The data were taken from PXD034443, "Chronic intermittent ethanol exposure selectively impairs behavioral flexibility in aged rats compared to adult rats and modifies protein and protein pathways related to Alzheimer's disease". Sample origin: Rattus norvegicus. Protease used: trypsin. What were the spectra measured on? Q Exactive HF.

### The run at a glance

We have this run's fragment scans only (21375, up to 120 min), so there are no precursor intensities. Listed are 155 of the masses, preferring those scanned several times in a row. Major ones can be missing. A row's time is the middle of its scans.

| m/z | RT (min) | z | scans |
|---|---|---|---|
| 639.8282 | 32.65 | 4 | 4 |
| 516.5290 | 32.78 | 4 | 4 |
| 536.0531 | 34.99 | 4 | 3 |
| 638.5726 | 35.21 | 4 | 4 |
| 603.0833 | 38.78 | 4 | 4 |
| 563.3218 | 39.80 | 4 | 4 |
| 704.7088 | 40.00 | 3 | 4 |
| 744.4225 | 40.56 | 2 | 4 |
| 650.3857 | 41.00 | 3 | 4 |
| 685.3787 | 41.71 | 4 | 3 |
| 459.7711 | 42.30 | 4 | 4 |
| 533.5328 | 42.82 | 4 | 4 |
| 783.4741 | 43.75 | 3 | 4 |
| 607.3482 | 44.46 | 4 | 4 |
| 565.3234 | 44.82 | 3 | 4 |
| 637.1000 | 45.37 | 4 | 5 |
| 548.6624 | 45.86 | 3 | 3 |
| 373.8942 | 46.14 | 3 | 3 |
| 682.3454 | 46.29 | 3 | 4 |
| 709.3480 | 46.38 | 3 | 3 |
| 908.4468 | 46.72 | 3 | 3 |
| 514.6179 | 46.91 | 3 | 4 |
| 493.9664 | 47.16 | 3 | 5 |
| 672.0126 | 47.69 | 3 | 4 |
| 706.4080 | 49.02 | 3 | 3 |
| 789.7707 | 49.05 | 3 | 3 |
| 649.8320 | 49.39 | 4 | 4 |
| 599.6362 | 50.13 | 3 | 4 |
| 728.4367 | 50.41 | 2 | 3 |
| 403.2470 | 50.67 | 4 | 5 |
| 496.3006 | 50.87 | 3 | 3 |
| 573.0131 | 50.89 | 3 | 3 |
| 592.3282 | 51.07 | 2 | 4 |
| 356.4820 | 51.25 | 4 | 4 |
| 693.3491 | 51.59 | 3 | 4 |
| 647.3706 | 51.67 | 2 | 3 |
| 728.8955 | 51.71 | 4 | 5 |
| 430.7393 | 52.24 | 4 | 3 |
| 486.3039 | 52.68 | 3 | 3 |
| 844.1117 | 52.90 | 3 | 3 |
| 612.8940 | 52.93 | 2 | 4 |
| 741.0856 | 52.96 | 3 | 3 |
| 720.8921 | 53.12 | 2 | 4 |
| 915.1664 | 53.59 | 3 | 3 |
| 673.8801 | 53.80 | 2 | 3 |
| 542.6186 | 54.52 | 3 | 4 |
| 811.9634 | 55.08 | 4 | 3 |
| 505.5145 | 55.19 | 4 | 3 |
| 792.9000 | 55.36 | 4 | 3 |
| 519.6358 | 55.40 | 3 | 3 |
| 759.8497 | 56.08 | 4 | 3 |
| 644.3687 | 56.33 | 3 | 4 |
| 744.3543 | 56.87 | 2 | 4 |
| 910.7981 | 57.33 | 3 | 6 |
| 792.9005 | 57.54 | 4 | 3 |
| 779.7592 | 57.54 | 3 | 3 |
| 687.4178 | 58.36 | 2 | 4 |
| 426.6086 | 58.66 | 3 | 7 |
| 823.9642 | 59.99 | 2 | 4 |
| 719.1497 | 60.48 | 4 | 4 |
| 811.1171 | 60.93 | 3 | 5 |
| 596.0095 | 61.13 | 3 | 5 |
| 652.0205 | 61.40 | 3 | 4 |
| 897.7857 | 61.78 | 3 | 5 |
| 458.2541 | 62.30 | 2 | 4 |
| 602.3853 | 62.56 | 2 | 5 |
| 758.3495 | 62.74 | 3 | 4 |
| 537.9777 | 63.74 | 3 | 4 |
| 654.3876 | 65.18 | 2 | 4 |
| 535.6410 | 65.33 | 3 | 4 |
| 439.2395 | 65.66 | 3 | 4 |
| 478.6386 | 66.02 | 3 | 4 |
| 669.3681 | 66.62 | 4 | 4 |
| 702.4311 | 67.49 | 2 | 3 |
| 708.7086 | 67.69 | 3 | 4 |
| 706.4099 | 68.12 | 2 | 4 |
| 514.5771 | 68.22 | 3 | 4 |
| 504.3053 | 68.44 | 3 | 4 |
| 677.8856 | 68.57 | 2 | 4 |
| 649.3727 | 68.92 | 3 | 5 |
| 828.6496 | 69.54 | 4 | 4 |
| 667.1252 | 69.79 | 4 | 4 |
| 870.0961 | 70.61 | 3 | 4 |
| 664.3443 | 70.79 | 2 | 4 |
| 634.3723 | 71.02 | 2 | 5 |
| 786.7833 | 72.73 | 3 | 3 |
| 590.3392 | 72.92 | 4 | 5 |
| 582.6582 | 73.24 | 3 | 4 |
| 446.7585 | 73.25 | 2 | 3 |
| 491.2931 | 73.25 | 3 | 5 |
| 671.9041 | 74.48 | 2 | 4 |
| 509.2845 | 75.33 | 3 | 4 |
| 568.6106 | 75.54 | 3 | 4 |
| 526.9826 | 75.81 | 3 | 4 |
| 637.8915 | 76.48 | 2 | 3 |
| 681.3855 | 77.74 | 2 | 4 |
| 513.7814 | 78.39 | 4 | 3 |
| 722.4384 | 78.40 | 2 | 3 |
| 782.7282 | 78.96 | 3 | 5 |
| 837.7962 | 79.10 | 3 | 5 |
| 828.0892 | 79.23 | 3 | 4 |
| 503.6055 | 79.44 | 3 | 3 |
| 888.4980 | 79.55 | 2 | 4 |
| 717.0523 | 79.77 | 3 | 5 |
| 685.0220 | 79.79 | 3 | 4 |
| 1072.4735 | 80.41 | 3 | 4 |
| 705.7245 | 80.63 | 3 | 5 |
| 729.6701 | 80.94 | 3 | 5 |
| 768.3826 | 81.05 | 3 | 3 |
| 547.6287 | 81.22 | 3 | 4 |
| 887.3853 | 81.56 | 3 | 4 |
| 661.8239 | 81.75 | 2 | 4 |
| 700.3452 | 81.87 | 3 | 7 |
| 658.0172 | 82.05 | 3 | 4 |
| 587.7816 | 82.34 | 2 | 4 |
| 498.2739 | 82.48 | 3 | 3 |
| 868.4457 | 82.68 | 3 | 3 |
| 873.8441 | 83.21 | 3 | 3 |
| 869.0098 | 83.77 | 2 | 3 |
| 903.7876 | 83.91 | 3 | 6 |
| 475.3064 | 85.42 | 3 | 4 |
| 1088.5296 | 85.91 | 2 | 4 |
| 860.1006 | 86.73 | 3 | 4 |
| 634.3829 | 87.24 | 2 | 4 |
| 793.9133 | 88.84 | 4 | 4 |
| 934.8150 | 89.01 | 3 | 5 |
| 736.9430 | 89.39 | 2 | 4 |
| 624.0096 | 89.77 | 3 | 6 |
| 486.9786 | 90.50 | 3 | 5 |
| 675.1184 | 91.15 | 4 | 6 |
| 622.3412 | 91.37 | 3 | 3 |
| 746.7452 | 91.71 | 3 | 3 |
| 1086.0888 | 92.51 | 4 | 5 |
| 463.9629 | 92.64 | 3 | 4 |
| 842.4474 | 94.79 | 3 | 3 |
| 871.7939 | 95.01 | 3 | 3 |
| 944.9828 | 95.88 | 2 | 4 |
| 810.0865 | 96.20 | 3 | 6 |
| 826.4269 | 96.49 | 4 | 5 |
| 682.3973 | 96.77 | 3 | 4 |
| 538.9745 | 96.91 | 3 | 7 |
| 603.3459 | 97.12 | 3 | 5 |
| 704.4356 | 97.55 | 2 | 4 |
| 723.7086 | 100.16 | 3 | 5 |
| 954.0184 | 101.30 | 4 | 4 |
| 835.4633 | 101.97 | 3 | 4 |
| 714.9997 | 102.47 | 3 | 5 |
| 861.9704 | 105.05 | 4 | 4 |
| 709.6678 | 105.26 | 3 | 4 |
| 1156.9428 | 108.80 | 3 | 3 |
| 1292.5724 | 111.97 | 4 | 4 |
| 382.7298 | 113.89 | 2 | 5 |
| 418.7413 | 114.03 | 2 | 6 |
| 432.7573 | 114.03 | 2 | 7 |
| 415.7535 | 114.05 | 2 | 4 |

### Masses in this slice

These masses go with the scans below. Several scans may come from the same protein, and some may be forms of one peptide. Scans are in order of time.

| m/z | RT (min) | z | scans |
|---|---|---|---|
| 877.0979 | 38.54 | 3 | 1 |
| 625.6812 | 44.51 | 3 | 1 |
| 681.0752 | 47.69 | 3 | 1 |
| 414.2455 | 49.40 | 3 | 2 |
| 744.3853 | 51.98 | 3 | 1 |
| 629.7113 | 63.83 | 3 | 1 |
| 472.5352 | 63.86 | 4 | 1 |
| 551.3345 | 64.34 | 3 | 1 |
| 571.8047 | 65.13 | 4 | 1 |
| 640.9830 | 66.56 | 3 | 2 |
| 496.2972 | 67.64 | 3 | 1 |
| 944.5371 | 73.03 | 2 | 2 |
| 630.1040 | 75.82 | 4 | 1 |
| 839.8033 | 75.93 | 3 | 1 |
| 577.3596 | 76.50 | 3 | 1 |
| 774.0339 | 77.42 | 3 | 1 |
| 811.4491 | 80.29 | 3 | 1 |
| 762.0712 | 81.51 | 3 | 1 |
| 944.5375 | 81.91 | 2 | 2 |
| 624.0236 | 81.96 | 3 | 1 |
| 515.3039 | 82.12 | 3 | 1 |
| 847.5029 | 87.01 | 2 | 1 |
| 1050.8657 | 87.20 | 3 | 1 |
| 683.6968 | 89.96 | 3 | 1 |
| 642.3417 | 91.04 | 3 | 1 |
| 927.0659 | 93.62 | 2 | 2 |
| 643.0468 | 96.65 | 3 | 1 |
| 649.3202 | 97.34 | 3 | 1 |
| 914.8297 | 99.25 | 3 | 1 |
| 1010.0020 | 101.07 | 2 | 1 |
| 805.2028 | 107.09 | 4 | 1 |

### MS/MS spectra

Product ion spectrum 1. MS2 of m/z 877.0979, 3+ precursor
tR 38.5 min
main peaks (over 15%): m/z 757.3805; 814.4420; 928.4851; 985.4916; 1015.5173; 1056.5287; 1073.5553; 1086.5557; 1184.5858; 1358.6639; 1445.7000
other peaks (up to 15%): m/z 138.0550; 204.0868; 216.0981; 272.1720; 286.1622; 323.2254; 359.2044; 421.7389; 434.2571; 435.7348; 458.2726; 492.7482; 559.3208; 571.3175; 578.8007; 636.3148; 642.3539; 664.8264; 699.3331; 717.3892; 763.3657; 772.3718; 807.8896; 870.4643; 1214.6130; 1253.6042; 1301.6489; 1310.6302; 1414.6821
Peak identities: internal-QS (216.0981) | y(2)+ (272.1720) | b(2)++ (286.1622) | y(3)+ (359.2044) | b(1)+ (434.2571) | b(5)++ (435.7348) | y(4)+ (458.2726) | y(5)+ (559.3208) | b(2)+ (571.3175) | b(9)++ (636.3148) | b(3)+ (642.3539) | b(10)++ (664.8264) | b(11)-H2O++ (699.3331) | y(7)+ (717.3892) | b(4)+ (757.3805) | b(12)-H2O++ (763.3657) | b(12)++ (772.3718) | b(13)++ (807.8896) | y(8)+ (814.4420) | b(5)+ (870.4643) | y(9)+ (928.4851) | b(6)+ (985.4916) | y(10)+ (1015.5173) | b(7)+ (1056.5287) | y(11)+ (1086.5557) | b(8)+ (1184.5858) | y(12)+ (1214.6130) | b(9)-H2O+ (1253.6042) | y(13)+ (1301.6489) | b(10)-H2O+ (1310.6302) | y(14)+ (1358.6639) | y(15)+ (1445.7000)
Top candidate: [+304.2071]-EHAN[+0.9840]IDAQSGSQASNPSATVSPR (near certain, 99%)
Protein: NAD-dependent protein deacetylase sirtuin-2 (Sirt2, Q5RJQ4)

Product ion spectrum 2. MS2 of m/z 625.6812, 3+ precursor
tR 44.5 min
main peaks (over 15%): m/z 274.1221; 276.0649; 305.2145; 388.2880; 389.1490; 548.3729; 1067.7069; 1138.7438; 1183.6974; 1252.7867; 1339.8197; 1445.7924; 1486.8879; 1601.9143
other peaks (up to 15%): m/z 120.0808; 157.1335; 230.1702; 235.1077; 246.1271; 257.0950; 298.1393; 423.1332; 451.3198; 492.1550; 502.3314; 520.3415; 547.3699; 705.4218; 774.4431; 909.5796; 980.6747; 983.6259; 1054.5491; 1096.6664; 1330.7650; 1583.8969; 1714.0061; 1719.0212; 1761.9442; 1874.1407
Peak identities: no assignments
Top candidate: unidentified

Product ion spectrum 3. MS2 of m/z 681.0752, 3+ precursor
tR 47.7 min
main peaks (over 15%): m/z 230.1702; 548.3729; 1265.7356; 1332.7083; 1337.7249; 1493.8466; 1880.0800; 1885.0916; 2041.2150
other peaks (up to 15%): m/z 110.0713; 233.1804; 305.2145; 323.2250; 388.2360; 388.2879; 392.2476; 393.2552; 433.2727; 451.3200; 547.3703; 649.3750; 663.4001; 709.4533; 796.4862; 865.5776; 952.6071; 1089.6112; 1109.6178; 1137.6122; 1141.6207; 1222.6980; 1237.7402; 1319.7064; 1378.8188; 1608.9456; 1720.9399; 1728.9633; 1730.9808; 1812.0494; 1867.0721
Peak identities: cleaved tag (305.2145) | b(1)+ (433.2727) | y(1)+ (451.3200) | y(2)+ (548.3729) | y(3)+ (663.4001) | b(2)+ (865.5776) | b(3)+ (952.6071) | y(7)+ (1089.6112) | a(6)+ (1237.7402) | b(6)+ (1265.7356) | b(7)+ (1378.8188) | b(8)+ (1493.8466) | y(9)+ (1608.9456) | p+ (2041.2150)
Top candidate: [+304.2071]-QK[+304.2071]SPSEIDPK[+304.2071] (near certain, 99%)
Protein: Constitutive coactivator of peroxisome proliferator-activated receptor gamma (Fam120b, A0A0G2K8J8)

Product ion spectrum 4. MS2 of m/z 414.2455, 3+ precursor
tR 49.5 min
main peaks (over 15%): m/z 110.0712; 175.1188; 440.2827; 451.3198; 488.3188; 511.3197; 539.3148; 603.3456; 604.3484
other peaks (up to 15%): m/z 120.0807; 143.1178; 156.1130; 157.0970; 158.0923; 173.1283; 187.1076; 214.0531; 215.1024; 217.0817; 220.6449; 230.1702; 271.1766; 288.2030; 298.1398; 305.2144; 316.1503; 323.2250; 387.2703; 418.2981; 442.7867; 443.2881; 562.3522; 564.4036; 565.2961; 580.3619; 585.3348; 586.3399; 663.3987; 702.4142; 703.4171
Peak identities: y(1)-NH3+ (158.0923) | y(1)+ (175.1188) | internal-VD-CO (187.1076) | internal-VD (215.1024) | internal-DT (217.0817) | y(2)-NH3+ (271.1766) | y(2)+ (288.2030) | internal-VDT-H2O (298.1398) | cleaved tag (305.2144) | internal-VDT (316.1503) | y(3)+ (387.2703) | a(1)+ (440.2827) | y(4)+ (488.3188) | a(2)+ (511.3197) | b(2)+ (539.3148) | y(5)-H2O+ (585.3348) | y(5)+ (603.3456) | y(6)+ (702.4142)
Top candidate: [+304.2071]-YAVDTVLR (near certain, 99%)
Protein: Brevican core protein (Bcan, P55068)

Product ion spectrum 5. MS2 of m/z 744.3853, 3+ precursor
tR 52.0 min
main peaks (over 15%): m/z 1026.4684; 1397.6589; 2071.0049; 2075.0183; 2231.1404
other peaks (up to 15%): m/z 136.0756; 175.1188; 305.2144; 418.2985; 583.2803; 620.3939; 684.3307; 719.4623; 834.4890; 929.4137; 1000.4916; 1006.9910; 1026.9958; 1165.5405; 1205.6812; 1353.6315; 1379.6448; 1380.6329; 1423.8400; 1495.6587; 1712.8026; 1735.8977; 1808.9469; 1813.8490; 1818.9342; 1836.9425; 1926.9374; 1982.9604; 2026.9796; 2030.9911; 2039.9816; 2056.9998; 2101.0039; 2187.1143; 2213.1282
Peak identities: Y immonium (136.0756) | y(1)+ (175.1188) | cleaved tag (305.2144) | b(1)+ (418.2985) | y(5)+ (583.2803) | b(3)+ (620.3939) | y(6)+ (684.3307) | b(4)+ (719.4623) | b(5)+ (834.4890) | y(9)+ (929.4137) | y(10)+ (1026.4684) | y(11)-NH3+ (1165.5405) | b(8)+ (1205.6812) | y(13)-H2O+ (1379.6448) | y(13)-NH3+ (1380.6329) | y(13)+ (1397.6589) | y(14)-NH3+ (1495.6587) | y(16)+ (1712.8026) | b(14)+ (1735.8977) | a(15)+ (1808.9469) | y(17)+ (1813.8490) | b(15)-H2O+ (1818.9342) | b(15)+ (1836.9425) | p+ (2231.1404)
Top candidate: [+304.2071]-LTTVDSQRPGGMTSTYGR (near certain, 99%)
Protein: Transcription elongation factor SPT5 (Supt5h, A0A8I5ZR84)

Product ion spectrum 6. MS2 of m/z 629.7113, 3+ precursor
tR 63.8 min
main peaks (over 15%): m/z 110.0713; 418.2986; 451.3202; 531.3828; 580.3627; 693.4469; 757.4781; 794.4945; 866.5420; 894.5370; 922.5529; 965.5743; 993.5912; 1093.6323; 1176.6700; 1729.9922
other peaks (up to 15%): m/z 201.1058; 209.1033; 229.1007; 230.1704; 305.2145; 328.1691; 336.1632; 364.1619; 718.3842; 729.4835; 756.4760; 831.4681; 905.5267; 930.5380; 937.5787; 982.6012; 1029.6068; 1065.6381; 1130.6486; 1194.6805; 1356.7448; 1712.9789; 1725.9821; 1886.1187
Peak identities: H immonium (110.0713) | internal-HA (209.1033) | cleaved tag (305.2145) | internal-PEH (364.1619) | b(1)+ (418.2986) | y(1)+ (451.3202) | b(2)+ (531.3828) | y(2)+ (580.3627) | y(3)+ (693.4469) | a(4)+ (729.4835) | b(4)+ (757.4781) | y(4)+ (794.4945) | a(5)+ (866.5420) | b(5)+ (894.5370) | y(5)-NH3+ (905.5267) | y(5)+ (922.5529) | a(6)+ (937.5787) | b(6)+ (965.5743) | y(6)+ (993.5912) | a(7)+ (1065.6381) | b(7)+ (1093.6323) | y(7)+ (1130.6486) | b(8)-H2O+ (1176.6700) | b(8)+ (1194.6805) | y(9)+ (1356.7448)
Top candidate: [+304.2071]-LLPEHAQTLEK[+304.2071] (near certain, 99%)
Protein: 40-kDa huntingtin-associated protein (F8a1, M0RDU0)

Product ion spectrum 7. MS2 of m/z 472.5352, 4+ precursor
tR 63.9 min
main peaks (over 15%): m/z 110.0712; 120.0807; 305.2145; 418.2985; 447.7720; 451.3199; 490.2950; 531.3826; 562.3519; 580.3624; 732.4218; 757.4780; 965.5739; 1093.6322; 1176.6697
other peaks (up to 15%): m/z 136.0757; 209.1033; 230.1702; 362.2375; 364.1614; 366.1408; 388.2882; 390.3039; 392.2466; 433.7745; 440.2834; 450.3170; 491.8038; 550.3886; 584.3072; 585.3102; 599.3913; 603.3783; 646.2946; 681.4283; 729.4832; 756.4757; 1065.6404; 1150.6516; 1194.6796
The same neutral mass as scan 6, in a different charge state and at about the same time. The peaks in common include scan 6's b(1)+, b(2)+, b(4)+, b(6)+, b(7)+, b(8)+, y(1)+ and y(2)+.
Peak identities: H immonium (110.0712) | internal-HA (209.1033) | cleaved tag (305.2145) | internal-PEH (364.1614) | a(1)+ (390.3039) | b(1)+ (418.2985) | b(5)++ (447.7720) | y(1)+ (451.3199) | b(2)+ (531.3826) | y(2)-H2O+ (562.3519) | y(2)+ (580.3624) | a(4)+ (729.4832) | b(4)+ (757.4780) | b(6)+ (965.5739) | a(7)+ (1065.6404) | b(7)+ (1093.6322) | b(8)-H2O+ (1176.6697) | b(8)+ (1194.6796)
Top candidate: [+304.2071]-LLPEHAQTLEK[+304.2071] (near certain, 99%)
Protein: 40-kDa huntingtin-associated protein (F8a1, M0RDU0)

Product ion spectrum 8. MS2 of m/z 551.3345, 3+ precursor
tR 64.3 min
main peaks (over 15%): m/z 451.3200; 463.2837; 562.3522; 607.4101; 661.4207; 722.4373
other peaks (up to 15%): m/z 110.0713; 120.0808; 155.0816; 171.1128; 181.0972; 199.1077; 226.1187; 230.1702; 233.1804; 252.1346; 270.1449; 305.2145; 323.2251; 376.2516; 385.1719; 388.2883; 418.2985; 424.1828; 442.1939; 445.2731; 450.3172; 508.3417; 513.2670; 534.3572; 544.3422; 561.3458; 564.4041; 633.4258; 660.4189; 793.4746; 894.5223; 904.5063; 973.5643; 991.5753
Peak identities: internal-PT-CO (171.1128) | internal-PT-H2O (181.0972) | internal-PT (199.1077) | internal-PTA-H2O (252.1346) | internal-PTA (270.1449) | cleaved tag (305.2145) | b(1)+ (376.2516) | internal-PTAN[+0.9840] (385.1719) | internal-PTAN[+0.9840]G (442.1939) | b(2)-H2O+ (445.2731) | y(1)+ (451.3200) | b(2)+ (463.2837) | a(3)+ (534.3572) | b(3)-H2O+ (544.3422) | b(3)+ (562.3522) | y(3)+ (607.4101) | a(4)+ (633.4258) | b(4)+ (661.4207) | y(4)+ (722.4373) | y(5)+ (793.4746) | y(6)+ (894.5223) | y(7)-H2O+ (973.5643) | y(7)+ (991.5753)
Top candidate: [+304.2071]-ASVVPTAN[+0.9840]GVK[+304.2071] (near certain, 99%)
Protein: Glutamate-rich 5 (Erich5, F1M6T7)

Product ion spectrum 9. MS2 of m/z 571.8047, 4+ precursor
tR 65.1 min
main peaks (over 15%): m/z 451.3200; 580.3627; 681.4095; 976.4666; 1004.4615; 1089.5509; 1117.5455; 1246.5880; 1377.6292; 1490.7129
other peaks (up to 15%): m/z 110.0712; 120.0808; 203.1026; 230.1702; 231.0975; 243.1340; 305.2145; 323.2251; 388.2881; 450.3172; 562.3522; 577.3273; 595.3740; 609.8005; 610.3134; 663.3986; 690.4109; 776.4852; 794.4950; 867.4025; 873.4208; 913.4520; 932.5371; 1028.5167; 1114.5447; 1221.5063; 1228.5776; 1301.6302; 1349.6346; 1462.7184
Peak identities: H immonium (110.0712) | internal-TE-CO (203.1026) | internal-TE (231.0975) | internal-IE (243.1340) | cleaved tag (305.2145) | y(1)+ (451.3200) | y(2)-H2O+ (562.3522) | y(2)+ (580.3627) | b(3)+ (610.3134) | y(3)-H2O+ (663.3986) | y(3)+ (681.4095) | y(4)-H2O+ (776.4852) | y(4)+ (794.4950) | b(5)+ (867.4025) | a(6)+ (976.4666) | b(6)+ (1004.4615) | a(7)+ (1089.5509) | b(7)+ (1117.5455) | b(8)-H2O+ (1228.5776) | b(8)+ (1246.5880) | a(9)+ (1349.6346) | b(9)+ (1377.6292) | a(10)+ (1462.7184) | b(10)+ (1490.7129)
Top candidate: [+304.2071]-MSSPC[+57.0215]HIEMILTEK[+304.2071] (near certain, 99%)
Protein: Large ribosomal subunit protein uL22 (Rpl17, P24049)

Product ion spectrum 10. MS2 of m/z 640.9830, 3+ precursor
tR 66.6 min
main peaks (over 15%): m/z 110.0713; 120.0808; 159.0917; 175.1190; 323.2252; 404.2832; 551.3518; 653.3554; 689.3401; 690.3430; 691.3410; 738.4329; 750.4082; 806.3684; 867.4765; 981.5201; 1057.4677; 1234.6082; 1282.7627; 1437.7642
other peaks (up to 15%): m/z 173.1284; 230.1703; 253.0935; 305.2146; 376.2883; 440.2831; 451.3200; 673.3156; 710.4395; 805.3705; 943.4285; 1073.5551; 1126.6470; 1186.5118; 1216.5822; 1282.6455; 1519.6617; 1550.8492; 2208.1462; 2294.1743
Peak identities: H immonium (110.0713) | F immonium (120.0808) | W immonium (159.0917) | y(1)+ (175.1190) | cleaved tag (305.2146) | a(1)+ (376.2883) | b(1)+ (404.2832) | b(2)+ (551.3518) | y(6)+ (689.3401)
Top candidate: [+304.2071]-VFWENHDPTQGMR (very likely, 90%)
Protein: Mitochondrial peptide methionine sulfoxide reductase (Msra, Q923M1)

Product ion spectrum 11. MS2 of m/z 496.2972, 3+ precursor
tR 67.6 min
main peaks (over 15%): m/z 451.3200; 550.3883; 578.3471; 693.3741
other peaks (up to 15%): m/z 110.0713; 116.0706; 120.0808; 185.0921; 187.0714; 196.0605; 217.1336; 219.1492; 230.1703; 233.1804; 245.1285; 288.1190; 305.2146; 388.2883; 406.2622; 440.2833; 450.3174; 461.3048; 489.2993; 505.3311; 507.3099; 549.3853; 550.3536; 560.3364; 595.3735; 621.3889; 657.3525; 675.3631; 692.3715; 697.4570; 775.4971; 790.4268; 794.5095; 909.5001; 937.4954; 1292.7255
Peak identities: F immonium (120.0808) | internal-AD (187.0714) | internal-PF-CO (217.1336) | internal-PF (245.1285) | internal-TAD (288.1190) | cleaved tag (305.2146) | b(1)+ (406.2622) | y(1)+ (451.3200) | b(2)-H2O+ (489.2993) | b(2)+ (507.3099) | a(3)+ (550.3536) | y(2)+ (550.3883) | b(3)-H2O+ (560.3364) | b(3)+ (578.3471) | b(4)-H2O+ (675.3631) | b(4)+ (693.3741) | y(3)+ (697.4570) | b(5)+ (790.4268) | y(4)+ (794.5095) | a(6)+ (909.5001) | b(6)+ (937.4954)
Top candidate: [+304.2071]-TTADPFVK[+304.2071] (near certain, 99%)
Protein: Synaptotagmin-12 (Syt12, P97610)

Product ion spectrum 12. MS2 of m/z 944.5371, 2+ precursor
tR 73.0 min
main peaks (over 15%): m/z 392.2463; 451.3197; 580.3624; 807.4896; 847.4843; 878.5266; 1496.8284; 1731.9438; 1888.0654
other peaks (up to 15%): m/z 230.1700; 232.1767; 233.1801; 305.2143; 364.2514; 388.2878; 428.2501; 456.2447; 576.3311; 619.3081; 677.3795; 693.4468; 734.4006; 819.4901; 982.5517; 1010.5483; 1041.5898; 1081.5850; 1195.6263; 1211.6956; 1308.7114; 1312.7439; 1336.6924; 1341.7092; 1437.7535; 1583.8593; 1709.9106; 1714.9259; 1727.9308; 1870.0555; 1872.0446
Peak identities: cleaved tag (305.2143) | a(1)+ (364.2514) | b(1)+ (392.2463) | y(1)+ (451.3197) | internal-PSTGL (456.2447) | b(3)+ (576.3311) | y(2)+ (580.3624) | internal-PSTGLY (619.3081) | b(4)+ (677.3795) | y(3)+ (693.4468) | b(5)+ (734.4006) | y(4)+ (807.4896) | a(6)+ (819.4901) | b(6)+ (847.4843) | y(5)+ (878.5266) | a(7)+ (982.5517) | b(7)+ (1010.5483) | y(6)+ (1041.5898) | b(8)+ (1081.5850) | b(9)+ (1195.6263) | y(8)+ (1211.6956) | b(10)+ (1308.7114) | y(9)+ (1312.7439) | b(11)+ (1437.7535) | y(11)+ (1496.8284) | p+ (1888.0654)
Top candidate: [+304.2071]-SPSTGLYANLEK[+304.2071] (near certain, 99%)
Protein: NAD-dependent protein deacetylase sirtuin-2 (Sirt2, Q5RJQ4)

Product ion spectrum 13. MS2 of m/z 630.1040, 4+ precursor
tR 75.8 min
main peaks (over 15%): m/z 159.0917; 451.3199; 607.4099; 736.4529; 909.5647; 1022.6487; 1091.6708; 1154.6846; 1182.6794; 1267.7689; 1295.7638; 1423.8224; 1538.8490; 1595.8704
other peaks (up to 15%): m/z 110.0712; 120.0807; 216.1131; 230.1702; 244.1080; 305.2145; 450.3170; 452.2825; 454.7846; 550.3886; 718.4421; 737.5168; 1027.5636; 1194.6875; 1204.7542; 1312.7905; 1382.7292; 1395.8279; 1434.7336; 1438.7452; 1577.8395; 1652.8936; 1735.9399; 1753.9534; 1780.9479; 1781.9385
Peak identities: W immonium (159.0917) | internal-GW-CO (216.1131) | internal-GW (244.1080) | cleaved tag (305.2145) | y(1)+ (451.3199) | y(2)+ (550.3886) | y(3)+ (607.4099) | y(4)-H2O+ (718.4421) | y(4)+ (736.4529) | b(1)+ (737.5168) | b(3)+ (909.5647) | b(4)+ (1022.6487) | a(5)+ (1154.6846) | b(5)+ (1182.6794) | a(6)+ (1267.7689) | b(6)+ (1295.7638) | a(7)+ (1395.8279) | b(7)+ (1423.8224) | b(8)+ (1538.8490) | b(9)+ (1595.8704) | a(10)+ (1753.9534) | b(10)+ (1781.9385)
Top candidate: [+304.2071]-K[+304.2071]GDIC[+57.0215]IQDGWEGVK[+304.2071] (near certain, 99%)
Protein: small monomeric GTPase (Rab39a, D3ZZP2)

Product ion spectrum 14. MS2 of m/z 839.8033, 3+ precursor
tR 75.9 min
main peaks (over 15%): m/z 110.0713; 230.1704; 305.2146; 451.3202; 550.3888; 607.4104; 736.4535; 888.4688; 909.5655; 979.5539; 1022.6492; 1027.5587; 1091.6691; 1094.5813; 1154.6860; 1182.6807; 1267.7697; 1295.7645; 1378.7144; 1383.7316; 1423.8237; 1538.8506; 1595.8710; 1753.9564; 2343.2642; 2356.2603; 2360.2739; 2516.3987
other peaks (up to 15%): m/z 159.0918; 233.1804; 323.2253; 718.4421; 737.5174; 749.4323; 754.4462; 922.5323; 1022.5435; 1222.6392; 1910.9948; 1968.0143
Same neutral mass as scan 13, at another charge and at about the same time. The peaks in common include that scan's b(6)+, b(7)+, b(8)+, b(9)+, y(1)+, y(2)+, y(3)+ and y(4)+.
Peak identities: W immonium (159.0918) | cleaved tag (305.2146) | y(1)+ (451.3202) | y(2)+ (550.3888) | y(3)+ (607.4104) | y(4)-H2O+ (718.4421) | y(4)+ (736.4535) | b(1)+ (737.5174) | b(3)+ (909.5655) | y(5)+ (922.5323) | y(6)+ (979.5539) | b(4)+ (1022.6492) | y(7)+ (1094.5813) | a(5)+ (1154.6860) | b(5)+ (1182.6807) | y(8)+ (1222.6392) | a(6)+ (1267.7697) | b(6)+ (1295.7645) | b(7)+ (1423.8237) | b(8)+ (1538.8506) | b(9)+ (1595.8710) | b(11)+ (1910.9948) | b(12)+ (1968.0143)
Top candidate: [+304.2071]-K[+304.2071]GDIC[+57.0215]IQDGWEGVK[+304.2071] (near certain, 99%)
Protein: small monomeric GTPase (Rab39a, D3ZZP2)

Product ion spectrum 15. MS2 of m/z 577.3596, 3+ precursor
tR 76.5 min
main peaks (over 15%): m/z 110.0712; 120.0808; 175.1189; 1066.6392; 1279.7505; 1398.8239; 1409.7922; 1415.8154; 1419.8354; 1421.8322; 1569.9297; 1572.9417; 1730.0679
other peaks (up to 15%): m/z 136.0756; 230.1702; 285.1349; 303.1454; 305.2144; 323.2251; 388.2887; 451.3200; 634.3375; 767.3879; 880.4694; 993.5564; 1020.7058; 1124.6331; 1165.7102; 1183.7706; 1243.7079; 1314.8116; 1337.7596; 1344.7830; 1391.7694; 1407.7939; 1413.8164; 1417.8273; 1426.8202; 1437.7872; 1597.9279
Peak identities: Y immonium (136.0756) | y(1)+ (175.1189) | cleaved tag (305.2144) | y(6)+ (767.3879) | y(7)+ (880.4694) | y(8)+ (993.5564) | b(4)+ (1020.7058) | b(5)+ (1183.7706) | b(6)+ (1314.8116) | p+ (1730.0679)
Top candidate: [+304.2071]-K[+304.2071]ILGYMQLR (very likely, 90%)
Protein: NADH-ubiquinone oxidoreductase chain 1 (Mt-nd1, P03889)

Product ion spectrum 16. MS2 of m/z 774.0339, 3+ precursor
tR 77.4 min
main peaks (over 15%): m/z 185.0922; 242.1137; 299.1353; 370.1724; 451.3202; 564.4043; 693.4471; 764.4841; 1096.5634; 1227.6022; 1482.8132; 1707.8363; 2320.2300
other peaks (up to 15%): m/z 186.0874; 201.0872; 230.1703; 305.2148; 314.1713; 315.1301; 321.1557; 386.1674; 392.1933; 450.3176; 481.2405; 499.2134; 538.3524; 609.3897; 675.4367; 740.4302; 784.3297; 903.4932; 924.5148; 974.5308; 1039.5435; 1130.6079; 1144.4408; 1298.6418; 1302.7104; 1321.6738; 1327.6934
Peak identities: b(2)+ (185.0922) | internal-AGG (186.0874) | internal-AE (201.0872) | b(3)+ (242.1137) | b(4)+ (299.1353) | cleaved tag (305.2148) | internal-AEI (314.1713) | internal-GGAE (315.1301) | b(5)+ (370.1724) | y(1)+ (451.3202) | internal-PGPSAA (481.2405) | b(6)+ (499.2134) | y(2)+ (564.4043) | y(3)-H2O+ (675.4367) | y(3)+ (693.4471) | y(4)+ (764.4841) | y(5)+ (924.5148) | y(6)+ (1039.5435) | y(7)+ (1096.5634) | y(8)+ (1227.6022) | y(9)+ (1298.6418) | y(14)+ (1707.8363)
Top candidate: [+42.0106]-AAGGAEGGPGPSAAMGDC[+57.0215]AEIK[+304.2071] (near certain, 99%)
Protein: DM1 locus, WD repeat containing (Dmwd, F1M3D2)

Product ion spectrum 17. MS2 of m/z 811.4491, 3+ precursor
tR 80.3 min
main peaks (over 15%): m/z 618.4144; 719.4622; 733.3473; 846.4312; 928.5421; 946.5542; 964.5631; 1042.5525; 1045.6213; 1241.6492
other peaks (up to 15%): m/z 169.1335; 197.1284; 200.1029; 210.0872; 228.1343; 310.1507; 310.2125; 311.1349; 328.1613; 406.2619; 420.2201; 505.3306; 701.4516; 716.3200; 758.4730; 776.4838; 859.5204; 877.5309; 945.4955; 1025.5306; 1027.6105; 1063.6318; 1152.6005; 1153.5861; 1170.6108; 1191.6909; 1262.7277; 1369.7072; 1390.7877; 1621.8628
Peak identities: internal-PV-CO (169.1335) | internal-PV (197.1284) | internal-QA (200.1029) | internal-VQ (228.1343) | internal-PVL (310.2125) | internal-QAQ (328.1613) | b(1)+ (406.2619) | y(4)+ (420.2201) | b(2)+ (505.3306) | b(3)+ (618.4144) | b(4)-H2O+ (701.4516) | y(7)-NH3+ (716.3200) | b(4)+ (719.4622) | y(7)+ (733.3473) | b(5)-H2O+ (758.4730) | b(5)+ (776.4838) | y(8)+ (846.4312) | b(6)-H2O+ (859.5204) | b(6)+ (877.5309) | y(9)+ (945.4955) | b(7)-H2O+ (946.5542) | b(7)+ (964.5631) | y(10)-NH3+ (1025.5306) | y(10)+ (1042.5525) | b(8)-H2O+ (1045.6213) | b(8)+ (1063.6318) | y(11)-H2O+ (1152.6005) | y(11)-NH3+ (1153.5861) | y(11)+ (1170.6108) | b(9)+ (1191.6909) | y(12)+ (1241.6492) | b(10)+ (1262.7277) | y(13)+ (1369.7072) | b(11)+ (1390.7877)
Top candidate: [+304.2071]-TVLTGTSVQAQPVLPTDSASR (near certain, 99%)
Protein: Brevican core protein (Bcan, P55068)

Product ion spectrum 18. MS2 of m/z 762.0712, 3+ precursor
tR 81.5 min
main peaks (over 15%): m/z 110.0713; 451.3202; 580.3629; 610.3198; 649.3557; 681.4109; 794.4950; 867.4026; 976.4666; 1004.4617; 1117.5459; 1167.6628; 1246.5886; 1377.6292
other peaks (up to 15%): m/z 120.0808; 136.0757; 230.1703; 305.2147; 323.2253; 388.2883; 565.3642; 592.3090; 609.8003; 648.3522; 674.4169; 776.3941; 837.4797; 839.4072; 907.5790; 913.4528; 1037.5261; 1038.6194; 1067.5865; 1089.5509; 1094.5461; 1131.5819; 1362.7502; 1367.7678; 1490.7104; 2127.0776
The same neutral mass as scan 9, in a different charge state, but 16 min later. The peaks in common include scan 9's b(7)+, b(8)+, b(9)+, b(10)+, y(1)+, y(2)+, y(3)+ and y(4)+.
Peak identities: H immonium (110.0713) | cleaved tag (305.2147) | y(1)+ (451.3202) | y(2)+ (580.3629) | b(3)-H2O+ (592.3090) | b(3)+ (610.3198) | y(3)+ (681.4109) | y(4)+ (794.4950) | a(5)+ (839.4072) | b(5)+ (867.4026) | y(5)+ (907.5790) | a(6)+ (976.4666) | b(6)+ (1004.4617) | y(6)+ (1038.6194) | a(7)+ (1089.5509) | b(7)+ (1117.5459) | y(7)+ (1167.6628) | b(8)+ (1246.5886) | b(9)+ (1377.6292) | b(10)+ (1490.7104)
Top candidate: [+304.2071]-MSSPC[+57.0215]HIEMILTEK[+304.2071] (near certain, 99%)
Protein: Large ribosomal subunit protein uL22 (Rpl17, P24049)

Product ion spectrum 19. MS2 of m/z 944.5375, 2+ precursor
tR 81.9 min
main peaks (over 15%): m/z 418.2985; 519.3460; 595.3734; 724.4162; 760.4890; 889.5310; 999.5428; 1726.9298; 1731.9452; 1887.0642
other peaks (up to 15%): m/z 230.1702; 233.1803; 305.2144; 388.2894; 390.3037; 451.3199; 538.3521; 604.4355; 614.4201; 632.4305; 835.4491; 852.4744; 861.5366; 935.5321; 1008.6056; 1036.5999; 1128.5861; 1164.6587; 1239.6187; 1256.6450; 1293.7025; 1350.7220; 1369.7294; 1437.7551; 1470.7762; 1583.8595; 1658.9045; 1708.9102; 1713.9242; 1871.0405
Peak identities: cleaved tag (305.2144) | a(1)+ (390.3037) | b(1)+ (418.2985) | y(1)+ (451.3199) | b(2)+ (519.3460) | y(2)+ (538.3521) | y(3)+ (595.3734) | a(3)+ (604.4355) | b(3)-H2O+ (614.4201) | b(3)+ (632.4305) | y(4)+ (724.4162) | b(4)+ (760.4890) | y(5)-NH3+ (835.4491) | y(5)+ (852.4744) | a(5)+ (861.5366) | b(5)+ (889.5310) | p-H2O++ (935.5321) | y(6)+ (999.5428) | a(6)+ (1008.6056) | b(6)+ (1036.5999) | y(7)+ (1128.5861) | b(7)+ (1164.6587) | y(8)-NH3+ (1239.6187) | y(8)+ (1256.6450) | b(8)+ (1293.7025) | b(9)+ (1350.7220) | y(9)+ (1369.7294) | b(10)+ (1437.7551) | y(10)+ (1470.7762)
Top candidate: [+304.2071]-LTLQEFQEGSK[+304.2071] (near certain, 99%)
Protein: Neuronal calcium sensor 1 (Ncs1, P62168)

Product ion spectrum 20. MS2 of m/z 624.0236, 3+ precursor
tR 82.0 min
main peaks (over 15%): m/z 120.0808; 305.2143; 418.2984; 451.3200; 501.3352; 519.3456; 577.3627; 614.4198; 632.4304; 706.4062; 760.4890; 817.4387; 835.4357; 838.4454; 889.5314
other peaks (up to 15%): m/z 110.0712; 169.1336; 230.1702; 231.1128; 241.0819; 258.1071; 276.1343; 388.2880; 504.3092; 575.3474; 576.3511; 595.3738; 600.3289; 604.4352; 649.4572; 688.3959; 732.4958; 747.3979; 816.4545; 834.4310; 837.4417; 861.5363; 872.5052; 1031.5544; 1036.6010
Against scan 19, the neutral mass is about 18.01 Da lighter. Recurring here: that scan's b(1)+, b(2)+, b(3)+, b(4)+, b(5)+, b(6)+ and y(1)+. Shifted by that mass: scan 19's y(3)+ to 577.3627, y(4)+ to 706.4062.
Peak identities: F immonium (120.0808) | internal-QE (258.1071) | internal-FQ (276.1343) | cleaved tag (305.2143) | b(1)+ (418.2984) | y(1)+ (451.3200) | b(2)-H2O+ (501.3352) | b(2)+ (519.3456) | y(3)+ (577.3627) | a(3)+ (604.4352) | b(3)-H2O+ (614.4198) | b(3)+ (632.4304) | y(4)-H2O+ (688.3959) | y(4)+ (706.4062) | a(4)+ (732.4958) | b(4)+ (760.4890) | y(5)-H2O+ (816.4545) | y(5)-NH3+ (817.4387) | a(5)+ (861.5363) | b(5)-NH3+ (872.5052) | b(5)+ (889.5314) | b(6)+ (1036.6010)
Top candidate: [+304.2071]-LTLQEFQEGS[-18.0106]K[+304.2071] (likely, 70%); or [+304.2071]-LTLQEFQE[-18.0106]GSK[+304.2071] (long shot, 15%)
The peaks do not settle the modification site.
Protein: Neuronal calcium sensor 1 (Ncs1, P62168)

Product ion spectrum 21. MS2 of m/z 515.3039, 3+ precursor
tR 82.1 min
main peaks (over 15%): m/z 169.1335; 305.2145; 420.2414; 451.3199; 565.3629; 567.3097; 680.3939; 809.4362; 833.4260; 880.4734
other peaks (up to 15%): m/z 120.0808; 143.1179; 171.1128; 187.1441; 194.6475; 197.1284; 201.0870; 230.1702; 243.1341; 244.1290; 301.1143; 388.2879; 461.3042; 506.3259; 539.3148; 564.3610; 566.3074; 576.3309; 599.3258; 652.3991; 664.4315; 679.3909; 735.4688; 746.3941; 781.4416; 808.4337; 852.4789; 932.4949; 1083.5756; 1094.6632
Peak identities: F immonium (120.0808) | internal-AV-CO (143.1179) | internal-AV (171.1128) | internal-EA (201.0870) | internal-LE (243.1341) | cleaved tag (305.2145) | b(1)+ (420.2414) | y(1)+ (451.3199) | a(2)+ (539.3148) | y(2)+ (565.3629) | b(2)+ (567.3097) | a(3)+ (652.3991) | y(3)+ (664.4315) | b(3)+ (680.3939) | y(4)+ (735.4688) | a(4)+ (781.4416) | b(4)+ (809.4362) | a(5)+ (852.4789) | b(5)+ (880.4734)
Top candidate: [+304.2071]-DFLEAVNK[+304.2071] (near certain, 99%)
Protein: 26S proteasome regulatory subunit 7 (Psmc2, Q63347)

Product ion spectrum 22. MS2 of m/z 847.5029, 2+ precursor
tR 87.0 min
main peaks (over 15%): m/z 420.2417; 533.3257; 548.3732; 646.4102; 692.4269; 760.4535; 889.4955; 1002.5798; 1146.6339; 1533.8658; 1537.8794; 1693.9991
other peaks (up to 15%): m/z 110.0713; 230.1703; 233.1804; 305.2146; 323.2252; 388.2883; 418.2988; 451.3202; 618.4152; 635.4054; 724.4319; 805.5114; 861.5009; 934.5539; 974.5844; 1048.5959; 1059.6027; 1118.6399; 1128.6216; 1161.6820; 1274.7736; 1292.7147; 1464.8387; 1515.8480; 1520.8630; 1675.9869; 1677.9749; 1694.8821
Peak identities: cleaved tag (305.2146) | b(1)+ (420.2417) | y(1)+ (451.3202) | b(2)+ (533.3257) | y(2)+ (548.3732) | a(3)+ (618.4152) | y(3)+ (635.4054) | b(3)+ (646.4102) | y(4)+ (692.4269) | b(4)+ (760.4535) | y(5)+ (805.5114) | a(5)+ (861.5009) | b(5)+ (889.4955) | y(6)+ (934.5539) | a(6)+ (974.5844) | b(6)+ (1002.5798) | y(7)+ (1048.5959) | b(7)+ (1059.6027) | a(8)+ (1118.6399) | b(8)-H2O+ (1128.6216) | b(8)+ (1146.6339) | y(8)+ (1161.6820) | y(9)+ (1274.7736) | p+ (1693.9991)
Top candidate: [+304.2071]-DLLNELGSPK[+304.2071] (near certain, 99%)
Protein: WD repeat domain 11 (Wdr11, A0A8I6ACB1)

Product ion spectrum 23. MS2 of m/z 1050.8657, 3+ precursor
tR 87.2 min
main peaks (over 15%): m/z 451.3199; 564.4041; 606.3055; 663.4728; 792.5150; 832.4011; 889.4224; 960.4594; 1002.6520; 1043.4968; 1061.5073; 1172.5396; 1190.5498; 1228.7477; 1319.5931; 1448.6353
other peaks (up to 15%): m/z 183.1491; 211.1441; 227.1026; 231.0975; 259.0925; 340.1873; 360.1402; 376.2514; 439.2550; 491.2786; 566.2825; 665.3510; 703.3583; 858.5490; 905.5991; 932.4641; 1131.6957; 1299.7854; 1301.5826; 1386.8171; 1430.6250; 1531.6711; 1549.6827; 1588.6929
Peak identities: internal-PL-CO (183.1491) | internal-PL (211.1441) | internal-PE (227.1026) | internal-TE (231.0975) | internal-EE (259.0925) | internal-EPL (340.1873) | internal-TEE (360.1402) | b(1)+ (376.2514) | internal-PLEV (439.2550) | y(1)+ (451.3199) | b(2)+ (491.2786) | y(2)+ (564.4041) | internal-PEPLE (566.2825) | b(3)+ (606.3055) | y(3)+ (663.4728) | internal-PEPLEV (665.3510) | b(4)+ (703.3583) | y(4)+ (792.5150) | b(5)+ (832.4011) | b(6)+ (889.4224) | y(5)+ (905.5991) | a(7)+ (932.4641) | b(7)+ (960.4594) | y(6)+ (1002.6520) | b(8)-H2O+ (1043.4968) | b(8)+ (1061.5073) | y(7)+ (1131.6957) | b(9)-H2O+ (1172.5396) | b(9)+ (1190.5498) | y(8)+ (1228.7477) | y(9)+ (1299.7854) | b(10)-H2O+ (1301.5826) | b(10)+ (1319.5931) | y(10)+ (1386.8171) | b(11)-H2O+ (1430.6250) | b(11)+ (1448.6353) | b(12)-H2O+ (1531.6711) | b(12)+ (1549.6827) | b(13)-H2O+ (1588.6929)
Top candidate: [+304.2071]-ADDPEGATEEETGGTSAPEPLEVIK[+304.2071] (near certain, 99%)
Protein: Kelch domain containing 4 (Klhdc4, D3ZU48)

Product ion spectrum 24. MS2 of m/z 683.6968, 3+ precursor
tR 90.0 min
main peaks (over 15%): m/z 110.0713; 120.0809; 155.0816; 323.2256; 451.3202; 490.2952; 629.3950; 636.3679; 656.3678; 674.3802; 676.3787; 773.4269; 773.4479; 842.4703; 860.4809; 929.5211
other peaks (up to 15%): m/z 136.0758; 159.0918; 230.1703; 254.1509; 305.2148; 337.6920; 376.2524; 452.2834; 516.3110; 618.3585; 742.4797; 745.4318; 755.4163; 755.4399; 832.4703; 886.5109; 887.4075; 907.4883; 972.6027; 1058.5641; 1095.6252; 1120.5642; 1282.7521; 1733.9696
Peak identities: F immonium (120.0809) | internal-GP (155.0816) | internal-PGV (254.1509) | cleaved tag (305.2148) | b(1)+ (376.2524) | b(3)+ (490.2952) | b(5)-H2O+ (656.3678) | b(5)+ (674.3802) | y(6)+ (676.3787) | b(6)-H2O+ (755.4399) | b(6)+ (773.4479) | y(8)+ (832.4703) | b(7)-H2O+ (842.4703) | b(7)+ (860.4809) | y(9)+ (929.5211) | y(10)+ (1058.5641) | b(9)+ (1120.5642)
Top candidate: [+304.2071]-AGGPSVSMEPGVPFSIGR (near certain, 99%)
Protein: DM1 locus, WD repeat containing (Dmwd, F1M3D2)

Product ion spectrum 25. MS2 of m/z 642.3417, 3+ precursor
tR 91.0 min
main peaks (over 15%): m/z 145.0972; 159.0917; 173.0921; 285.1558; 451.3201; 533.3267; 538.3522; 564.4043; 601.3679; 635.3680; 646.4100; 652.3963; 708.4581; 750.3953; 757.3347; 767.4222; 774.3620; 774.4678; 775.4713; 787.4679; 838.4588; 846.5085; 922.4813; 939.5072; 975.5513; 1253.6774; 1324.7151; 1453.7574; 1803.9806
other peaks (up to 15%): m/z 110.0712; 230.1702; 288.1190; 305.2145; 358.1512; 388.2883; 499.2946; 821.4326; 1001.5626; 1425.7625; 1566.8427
Peak identities: a(2)+ (145.0972) | W immonium (159.0917) | b(2)+ (173.0921) | internal-GNL (285.1558) | internal-TAD (288.1190) | cleaved tag (305.2145) | internal-WGN (358.1512) | y(1)+ (451.3201) | y(2)+ (538.3522) | y(3)-NH3+ (635.3680) | y(3)+ (652.3963) | y(4)-NH3+ (750.3953) | b(7)-NH3+ (757.3347) | y(4)+ (767.4222) | b(7)+ (774.3620) | y(5)-NH3+ (821.4326) | y(5)+ (838.4588) | y(6)-NH3+ (922.4813) | y(6)+ (939.5072)
Top candidate: TAMWGNLLVTADNSK[+304.2071] (near certain, 99%)
Protein: Sodium-driven chloride bicarbonate exchanger (Slc4a10, Q80ZA5)

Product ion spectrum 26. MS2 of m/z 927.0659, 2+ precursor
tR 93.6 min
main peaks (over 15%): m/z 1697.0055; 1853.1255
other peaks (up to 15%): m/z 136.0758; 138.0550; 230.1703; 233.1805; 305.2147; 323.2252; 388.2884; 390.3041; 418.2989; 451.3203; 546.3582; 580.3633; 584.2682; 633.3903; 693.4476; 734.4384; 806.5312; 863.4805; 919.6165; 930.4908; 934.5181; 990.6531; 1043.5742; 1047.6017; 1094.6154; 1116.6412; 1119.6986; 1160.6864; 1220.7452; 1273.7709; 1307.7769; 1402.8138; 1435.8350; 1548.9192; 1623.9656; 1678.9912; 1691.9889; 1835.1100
Peak identities: cleaved tag (305.2147) | a(1)+ (390.3041) | b(1)+ (418.2989) | y(1)+ (451.3203) | b(2)+ (546.3582) | y(2)+ (580.3633) | b(3)+ (633.3903) | y(3)+ (693.4476) | b(4)+ (734.4384) | y(4)+ (806.5312) | b(5)+ (863.4805) | y(5)+ (919.6165) | b(6)+ (934.5181) | y(6)+ (990.6531) | b(7)+ (1047.6017) | y(7)+ (1119.6986) | b(8)+ (1160.6864) | y(8)+ (1220.7452) | b(9)+ (1273.7709) | y(9)+ (1307.7769) | b(10)+ (1402.8138) | y(10)+ (1435.8350) | p+ (1853.1255)
Top candidate: [+304.2071]-LQSTEALLLEK[+304.2071] (near certain, 99%)
Protein: Myosin phosphatase Rho interacting protein (Mprip, A0A0G2JUR5)

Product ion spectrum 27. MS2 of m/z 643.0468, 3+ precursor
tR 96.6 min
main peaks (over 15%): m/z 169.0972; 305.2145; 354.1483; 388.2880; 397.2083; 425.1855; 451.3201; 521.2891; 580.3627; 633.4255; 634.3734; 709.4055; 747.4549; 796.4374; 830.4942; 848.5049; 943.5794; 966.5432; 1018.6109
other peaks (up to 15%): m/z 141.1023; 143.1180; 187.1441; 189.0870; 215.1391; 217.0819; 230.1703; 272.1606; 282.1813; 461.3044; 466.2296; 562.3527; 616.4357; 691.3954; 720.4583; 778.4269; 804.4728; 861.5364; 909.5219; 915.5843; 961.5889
Peak identities: internal-LT-CO (187.1441) | internal-SE-CO (189.0870) | internal-LT (215.1391) | internal-SE (217.0819) | internal-TLG (272.1606) | cleaved tag (305.2145) | y(1)+ (451.3201) | b(2)+ (521.2891) | y(2)-H2O+ (562.3527) | y(2)+ (580.3627) | b(3)+ (634.3734) | y(3)-H2O+ (691.3954) | y(3)+ (709.4055) | b(4)+ (747.4549) | y(4)-H2O+ (778.4269) | y(4)+ (796.4374) | b(5)-H2O+ (830.4942) | b(5)+ (848.5049) | y(5)+ (909.5219) | b(6)-H2O+ (943.5794) | b(6)+ (961.5889) | y(6)+ (966.5432) | b(7)+ (1018.6109)
Top candidate: [+304.2071]-TDLLTLGLSEEK[+304.2071] (near certain, 99%)
Protein: COMM domain containing 7 (Commd7, A0ABK0LV51)

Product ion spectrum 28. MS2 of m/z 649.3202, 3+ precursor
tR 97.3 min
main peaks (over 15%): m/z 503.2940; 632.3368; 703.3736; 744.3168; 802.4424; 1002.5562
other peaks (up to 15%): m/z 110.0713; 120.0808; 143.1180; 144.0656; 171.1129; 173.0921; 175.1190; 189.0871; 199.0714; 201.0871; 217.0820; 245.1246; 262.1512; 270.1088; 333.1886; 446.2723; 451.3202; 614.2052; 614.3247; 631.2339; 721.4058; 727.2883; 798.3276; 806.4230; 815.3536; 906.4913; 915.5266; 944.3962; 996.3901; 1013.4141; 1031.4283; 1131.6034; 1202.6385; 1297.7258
Peak identities: internal-VA-CO (143.1180) | internal-VA (171.1129) | internal-AE-CO (173.0921) | y(1)+ (175.1190) | a(2)+ (189.0871) | b(2)-H2O+ (199.0714) | internal-AE (201.0871) | b(2)+ (217.0820) | y(2)-NH3+ (245.1246) | y(2)+ (262.1512) | y(3)+ (333.1886) | y(4)+ (446.2723) | y(5)+ (503.2940) | b(6)-NH3+ (614.2052) | y(6)-H2O+ (614.3247) | b(6)+ (631.2339) | y(6)+ (632.3368) | y(7)+ (703.3736) | b(7)-NH3+ (727.2883) | b(7)+ (744.3168) | b(8)-NH3+ (798.3276) | y(8)+ (802.4424) | b(8)+ (815.3536) | y(9)+ (915.5266) | b(9)+ (944.3962) | y(10)+ (1002.5562) | b(10)-H2O+ (1013.4141) | b(10)+ (1031.4283) | y(11)+ (1131.6034) | y(12)+ (1202.6385)
Top candidate: DTNGENIAESLVAEGLASR (near certain, 99%)
Protein: Staphylococcal nuclease domain-containing protein 1 (Snd1, Q66X93)

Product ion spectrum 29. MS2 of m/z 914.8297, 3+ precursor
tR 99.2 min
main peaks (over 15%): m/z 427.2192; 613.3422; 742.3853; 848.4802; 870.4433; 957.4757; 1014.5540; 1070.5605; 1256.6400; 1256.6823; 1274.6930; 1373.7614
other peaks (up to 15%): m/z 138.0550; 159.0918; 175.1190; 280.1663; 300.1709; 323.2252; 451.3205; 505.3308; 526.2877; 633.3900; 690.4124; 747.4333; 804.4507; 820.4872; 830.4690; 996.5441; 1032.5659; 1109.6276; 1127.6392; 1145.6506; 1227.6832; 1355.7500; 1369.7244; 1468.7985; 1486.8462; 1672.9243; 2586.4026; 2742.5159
Peak identities: W immonium (159.0918) | y(1)+ (175.1190) | internal-LW (300.1709) | internal-PSLE (427.2192) | b(2)+ (505.3308) | internal-PSLEV (526.2877) | y(6)+ (613.3422) | b(3)+ (633.3900) | b(4)+ (690.4124) | y(7)+ (742.3853) | b(5)+ (747.4333) | a(6)+ (820.4872) | b(6)-H2O+ (830.4690) | b(6)+ (848.4802) | y(8)+ (870.4433) | y(9)+ (957.4757) | b(8)-H2O+ (1014.5540) | b(8)+ (1032.5659) | y(10)+ (1070.5605) | b(9)-H2O+ (1127.6392) | b(9)+ (1145.6506) | y(11)+ (1256.6400) | b(10)-H2O+ (1256.6823) | b(10)+ (1274.6930) | b(11)-H2O+ (1355.7500) | y(12)+ (1369.7244) | b(11)+ (1373.7614) | y(13)+ (1468.7985) | b(12)+ (1486.8462) | b(13)+ (1672.9243)
Top candidate: [+304.2071]-TVQGGTPSLEVLWLSQEPAAQAR (near certain, 99%)
Protein: Constitutive coactivator of peroxisome proliferator-activated receptor gamma (Fam120b, A0A0G2K8J8)

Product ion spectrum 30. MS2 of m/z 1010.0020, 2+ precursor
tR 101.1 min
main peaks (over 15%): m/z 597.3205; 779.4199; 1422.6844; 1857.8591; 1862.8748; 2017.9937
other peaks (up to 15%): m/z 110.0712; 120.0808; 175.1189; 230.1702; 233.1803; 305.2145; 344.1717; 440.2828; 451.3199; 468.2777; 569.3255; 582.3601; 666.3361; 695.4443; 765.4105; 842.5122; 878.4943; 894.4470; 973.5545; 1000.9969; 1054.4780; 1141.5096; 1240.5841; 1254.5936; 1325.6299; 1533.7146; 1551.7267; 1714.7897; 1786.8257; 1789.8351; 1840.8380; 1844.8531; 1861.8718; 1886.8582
Peak identities: F immonium (120.0808) | y(1)+ (175.1189) | cleaved tag (305.2145) | y(2)-NH3+ (344.1717) | a(1)+ (440.2828) | b(1)+ (468.2777) | a(2)+ (569.3255) | b(2)+ (597.3205) | y(5)+ (666.3361) | b(4)+ (765.4105) | y(6)+ (779.4199) | b(5)+ (878.4943) | y(7)+ (894.4470) | p-H2O++ (1000.9969) | y(8)+ (1054.4780) | y(9)+ (1141.5096) | b(8)+ (1240.5841) | y(10)+ (1254.5936) | y(11)+ (1325.6299) | y(12)+ (1422.6844) | y(13)-H2O+ (1533.7146) | y(13)+ (1551.7267)
Top candidate: [+304.2071]-YEPAISC[+57.0215]DLSAFWR (near certain, 99%)
Protein: ATP-binding cassette, subfamily A (ABC1), member 8a (Abca8a, D3ZCF8)

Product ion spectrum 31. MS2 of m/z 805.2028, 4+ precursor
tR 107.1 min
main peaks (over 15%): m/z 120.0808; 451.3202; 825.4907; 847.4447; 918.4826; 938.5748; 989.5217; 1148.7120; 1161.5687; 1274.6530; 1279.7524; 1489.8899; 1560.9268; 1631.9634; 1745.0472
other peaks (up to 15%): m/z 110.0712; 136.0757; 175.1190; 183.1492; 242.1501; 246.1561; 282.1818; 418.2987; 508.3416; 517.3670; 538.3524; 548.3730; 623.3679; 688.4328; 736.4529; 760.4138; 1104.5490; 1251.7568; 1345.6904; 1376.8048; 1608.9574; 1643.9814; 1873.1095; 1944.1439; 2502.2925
Peak identities: H immonium (110.0712) | y(1)+ (175.1190) | internal-QL (242.1501) | y(2)+ (246.1561) | internal-PLA (282.1818) | b(4)+ (688.4328) | y(6)+ (760.4138) | b(5)+ (825.4907) | y(7)+ (847.4447) | y(8)+ (918.4826) | b(6)+ (938.5748) | y(9)+ (989.5217) | y(10)+ (1104.5490) | b(8)+ (1148.7120) | y(11)+ (1161.5687) | a(9)+ (1251.7568) | y(12)+ (1274.6530) | b(9)+ (1279.7524) | y(13)+ (1345.6904) | b(10)+ (1376.8048) | b(11)+ (1489.8899) | b(12)+ (1560.9268) | b(13)+ (1631.9634) | b(14)+ (1745.0472) | b(15)+ (1873.1095) | b(16)+ (1944.1439)
Top candidate: [+304.2071]-AAQLHLPLMPLAALQALGDAASC[+57.0215]QLLAR (near certain, 99%)
Protein: 40-kDa huntingtin-associated protein (F8a1, M0RDU0)

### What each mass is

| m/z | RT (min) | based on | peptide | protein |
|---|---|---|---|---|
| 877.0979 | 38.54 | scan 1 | [+304.2071]-EHAN[+0.9840]IDAQSGSQASNPSATVSPR | Sirt2 |
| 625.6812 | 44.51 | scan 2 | unassigned | - |
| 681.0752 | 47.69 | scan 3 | [+304.2071]-QK[+304.2071]SPSEIDPK[+304.2071] | Fam120b |
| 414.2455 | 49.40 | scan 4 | [+304.2071]-YAVDTVLR | Bcan |
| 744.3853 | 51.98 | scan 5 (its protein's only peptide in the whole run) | [+304.2071]-LTTVDSQRPGGMTSTYGR | Supt5h (rests on one peptide) |
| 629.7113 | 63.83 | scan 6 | [+304.2071]-LLPEHAQTLEK[+304.2071] | F8a1 |
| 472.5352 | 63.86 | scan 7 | [+304.2071]-LLPEHAQTLEK[+304.2071] | F8a1 |
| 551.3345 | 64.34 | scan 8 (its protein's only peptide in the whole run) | [+304.2071]-ASVVPTAN[+0.9840]GVK[+304.2071] | Erich5 (rests on one peptide) |
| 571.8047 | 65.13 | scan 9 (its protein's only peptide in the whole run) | [+304.2071]-MSSPC[+57.0215]HIEMILTEK[+304.2071] | Rpl17 (rests on one peptide) |
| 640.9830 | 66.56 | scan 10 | [+304.2071]-VFWENHDPTQGMR | Msra |
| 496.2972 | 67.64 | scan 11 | [+304.2071]-TTADPFVK[+304.2071] | Syt12 |
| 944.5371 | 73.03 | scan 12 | [+304.2071]-SPSTGLYANLEK[+304.2071] | Sirt2 |
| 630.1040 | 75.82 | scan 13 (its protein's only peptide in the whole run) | [+304.2071]-K[+304.2071]GDIC[+57.0215]IQDGWEGVK[+304.2071] | Rab39a (rests on one peptide) |
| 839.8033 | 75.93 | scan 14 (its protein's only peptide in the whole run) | [+304.2071]-K[+304.2071]GDIC[+57.0215]IQDGWEGVK[+304.2071] | Rab39a (rests on one peptide) |
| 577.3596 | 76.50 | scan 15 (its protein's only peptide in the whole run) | [+304.2071]-K[+304.2071]ILGYMQLR | Mt-nd1 (rests on one peptide) |
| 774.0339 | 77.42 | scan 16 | [+42.0106]-AAGGAEGGPGPSAAMGDC[+57.0215]AEIK[+304.2071] | Dmwd |
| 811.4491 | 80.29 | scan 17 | [+304.2071]-TVLTGTSVQAQPVLPTDSASR | Bcan |
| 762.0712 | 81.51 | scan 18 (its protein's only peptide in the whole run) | [+304.2071]-MSSPC[+57.0215]HIEMILTEK[+304.2071] | Rpl17 (rests on one peptide) |
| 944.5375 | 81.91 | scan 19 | [+304.2071]-LTLQEFQEGSK[+304.2071] | Ncs1 |
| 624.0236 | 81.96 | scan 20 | [+304.2071]-LTLQEFQEGS[-18.0106]K[+304.2071] (site uncertain) | Ncs1 |
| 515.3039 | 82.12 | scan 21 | [+304.2071]-DFLEAVNK[+304.2071] | Psmc2 |
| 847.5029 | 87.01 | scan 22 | [+304.2071]-DLLNELGSPK[+304.2071] | Wdr11 |
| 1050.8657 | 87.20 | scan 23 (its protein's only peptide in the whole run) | [+304.2071]-ADDPEGATEEETGGTSAPEPLEVIK[+304.2071] | Klhdc4 (rests on one peptide) |
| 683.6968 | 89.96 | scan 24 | [+304.2071]-AGGPSVSMEPGVPFSIGR | Dmwd |
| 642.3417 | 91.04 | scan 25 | TAMWGNLLVTADNSK[+304.2071] | Slc4a10 |
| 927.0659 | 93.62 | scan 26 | [+304.2071]-LQSTEALLLEK[+304.2071] | Mprip |
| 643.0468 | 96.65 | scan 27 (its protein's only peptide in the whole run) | [+304.2071]-TDLLTLGLSEEK[+304.2071] | Commd7 (rests on one peptide) |
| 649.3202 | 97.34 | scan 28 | DTNGENIAESLVAEGLASR | Snd1 |
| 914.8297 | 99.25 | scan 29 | [+304.2071]-TVQGGTPSLEVLWLSQEPAAQAR | Fam120b |
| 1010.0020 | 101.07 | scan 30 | [+304.2071]-YEPAISC[+57.0215]DLSAFWR | Abca8a |
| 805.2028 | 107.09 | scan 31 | [+304.2071]-AAQLHLPLMPLAALQALGDAASC[+57.0215]QLLAR | F8a1 |

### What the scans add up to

- Scans 1 and 12: 2 peptides of NAD-dependent protein deacetylase sirtuin-2 (Sirt2, Q5RJQ4). These scans cover residues 61-72 and 310-332 of its 350 residues.
- Scans 3 and 29: 2 peptides of Constitutive coactivator of peroxisome proliferator-activated receptor gamma (Fam120b, A0A0G2K8J8). These scans cover residues 408-417 and 547-569 of its 789 residues.
- Scans 4 and 17: 2 peptides of Brevican core protein (Bcan, P55068). These scans cover residues 594-614 and 810-817 of its 883 residues.
- Scans 6, 7 and 31: 2 peptides of 40-kDa huntingtin-associated protein (F8a1, M0RDU0). These scans cover residues 168-195 and 297-307 of its 381 residues.
- Scans 16 and 24: 2 peptides of DM1 locus, WD repeat containing (Dmwd, F1M3D2). These scans cover residues 2-23 and 497-514 of its 678 residues.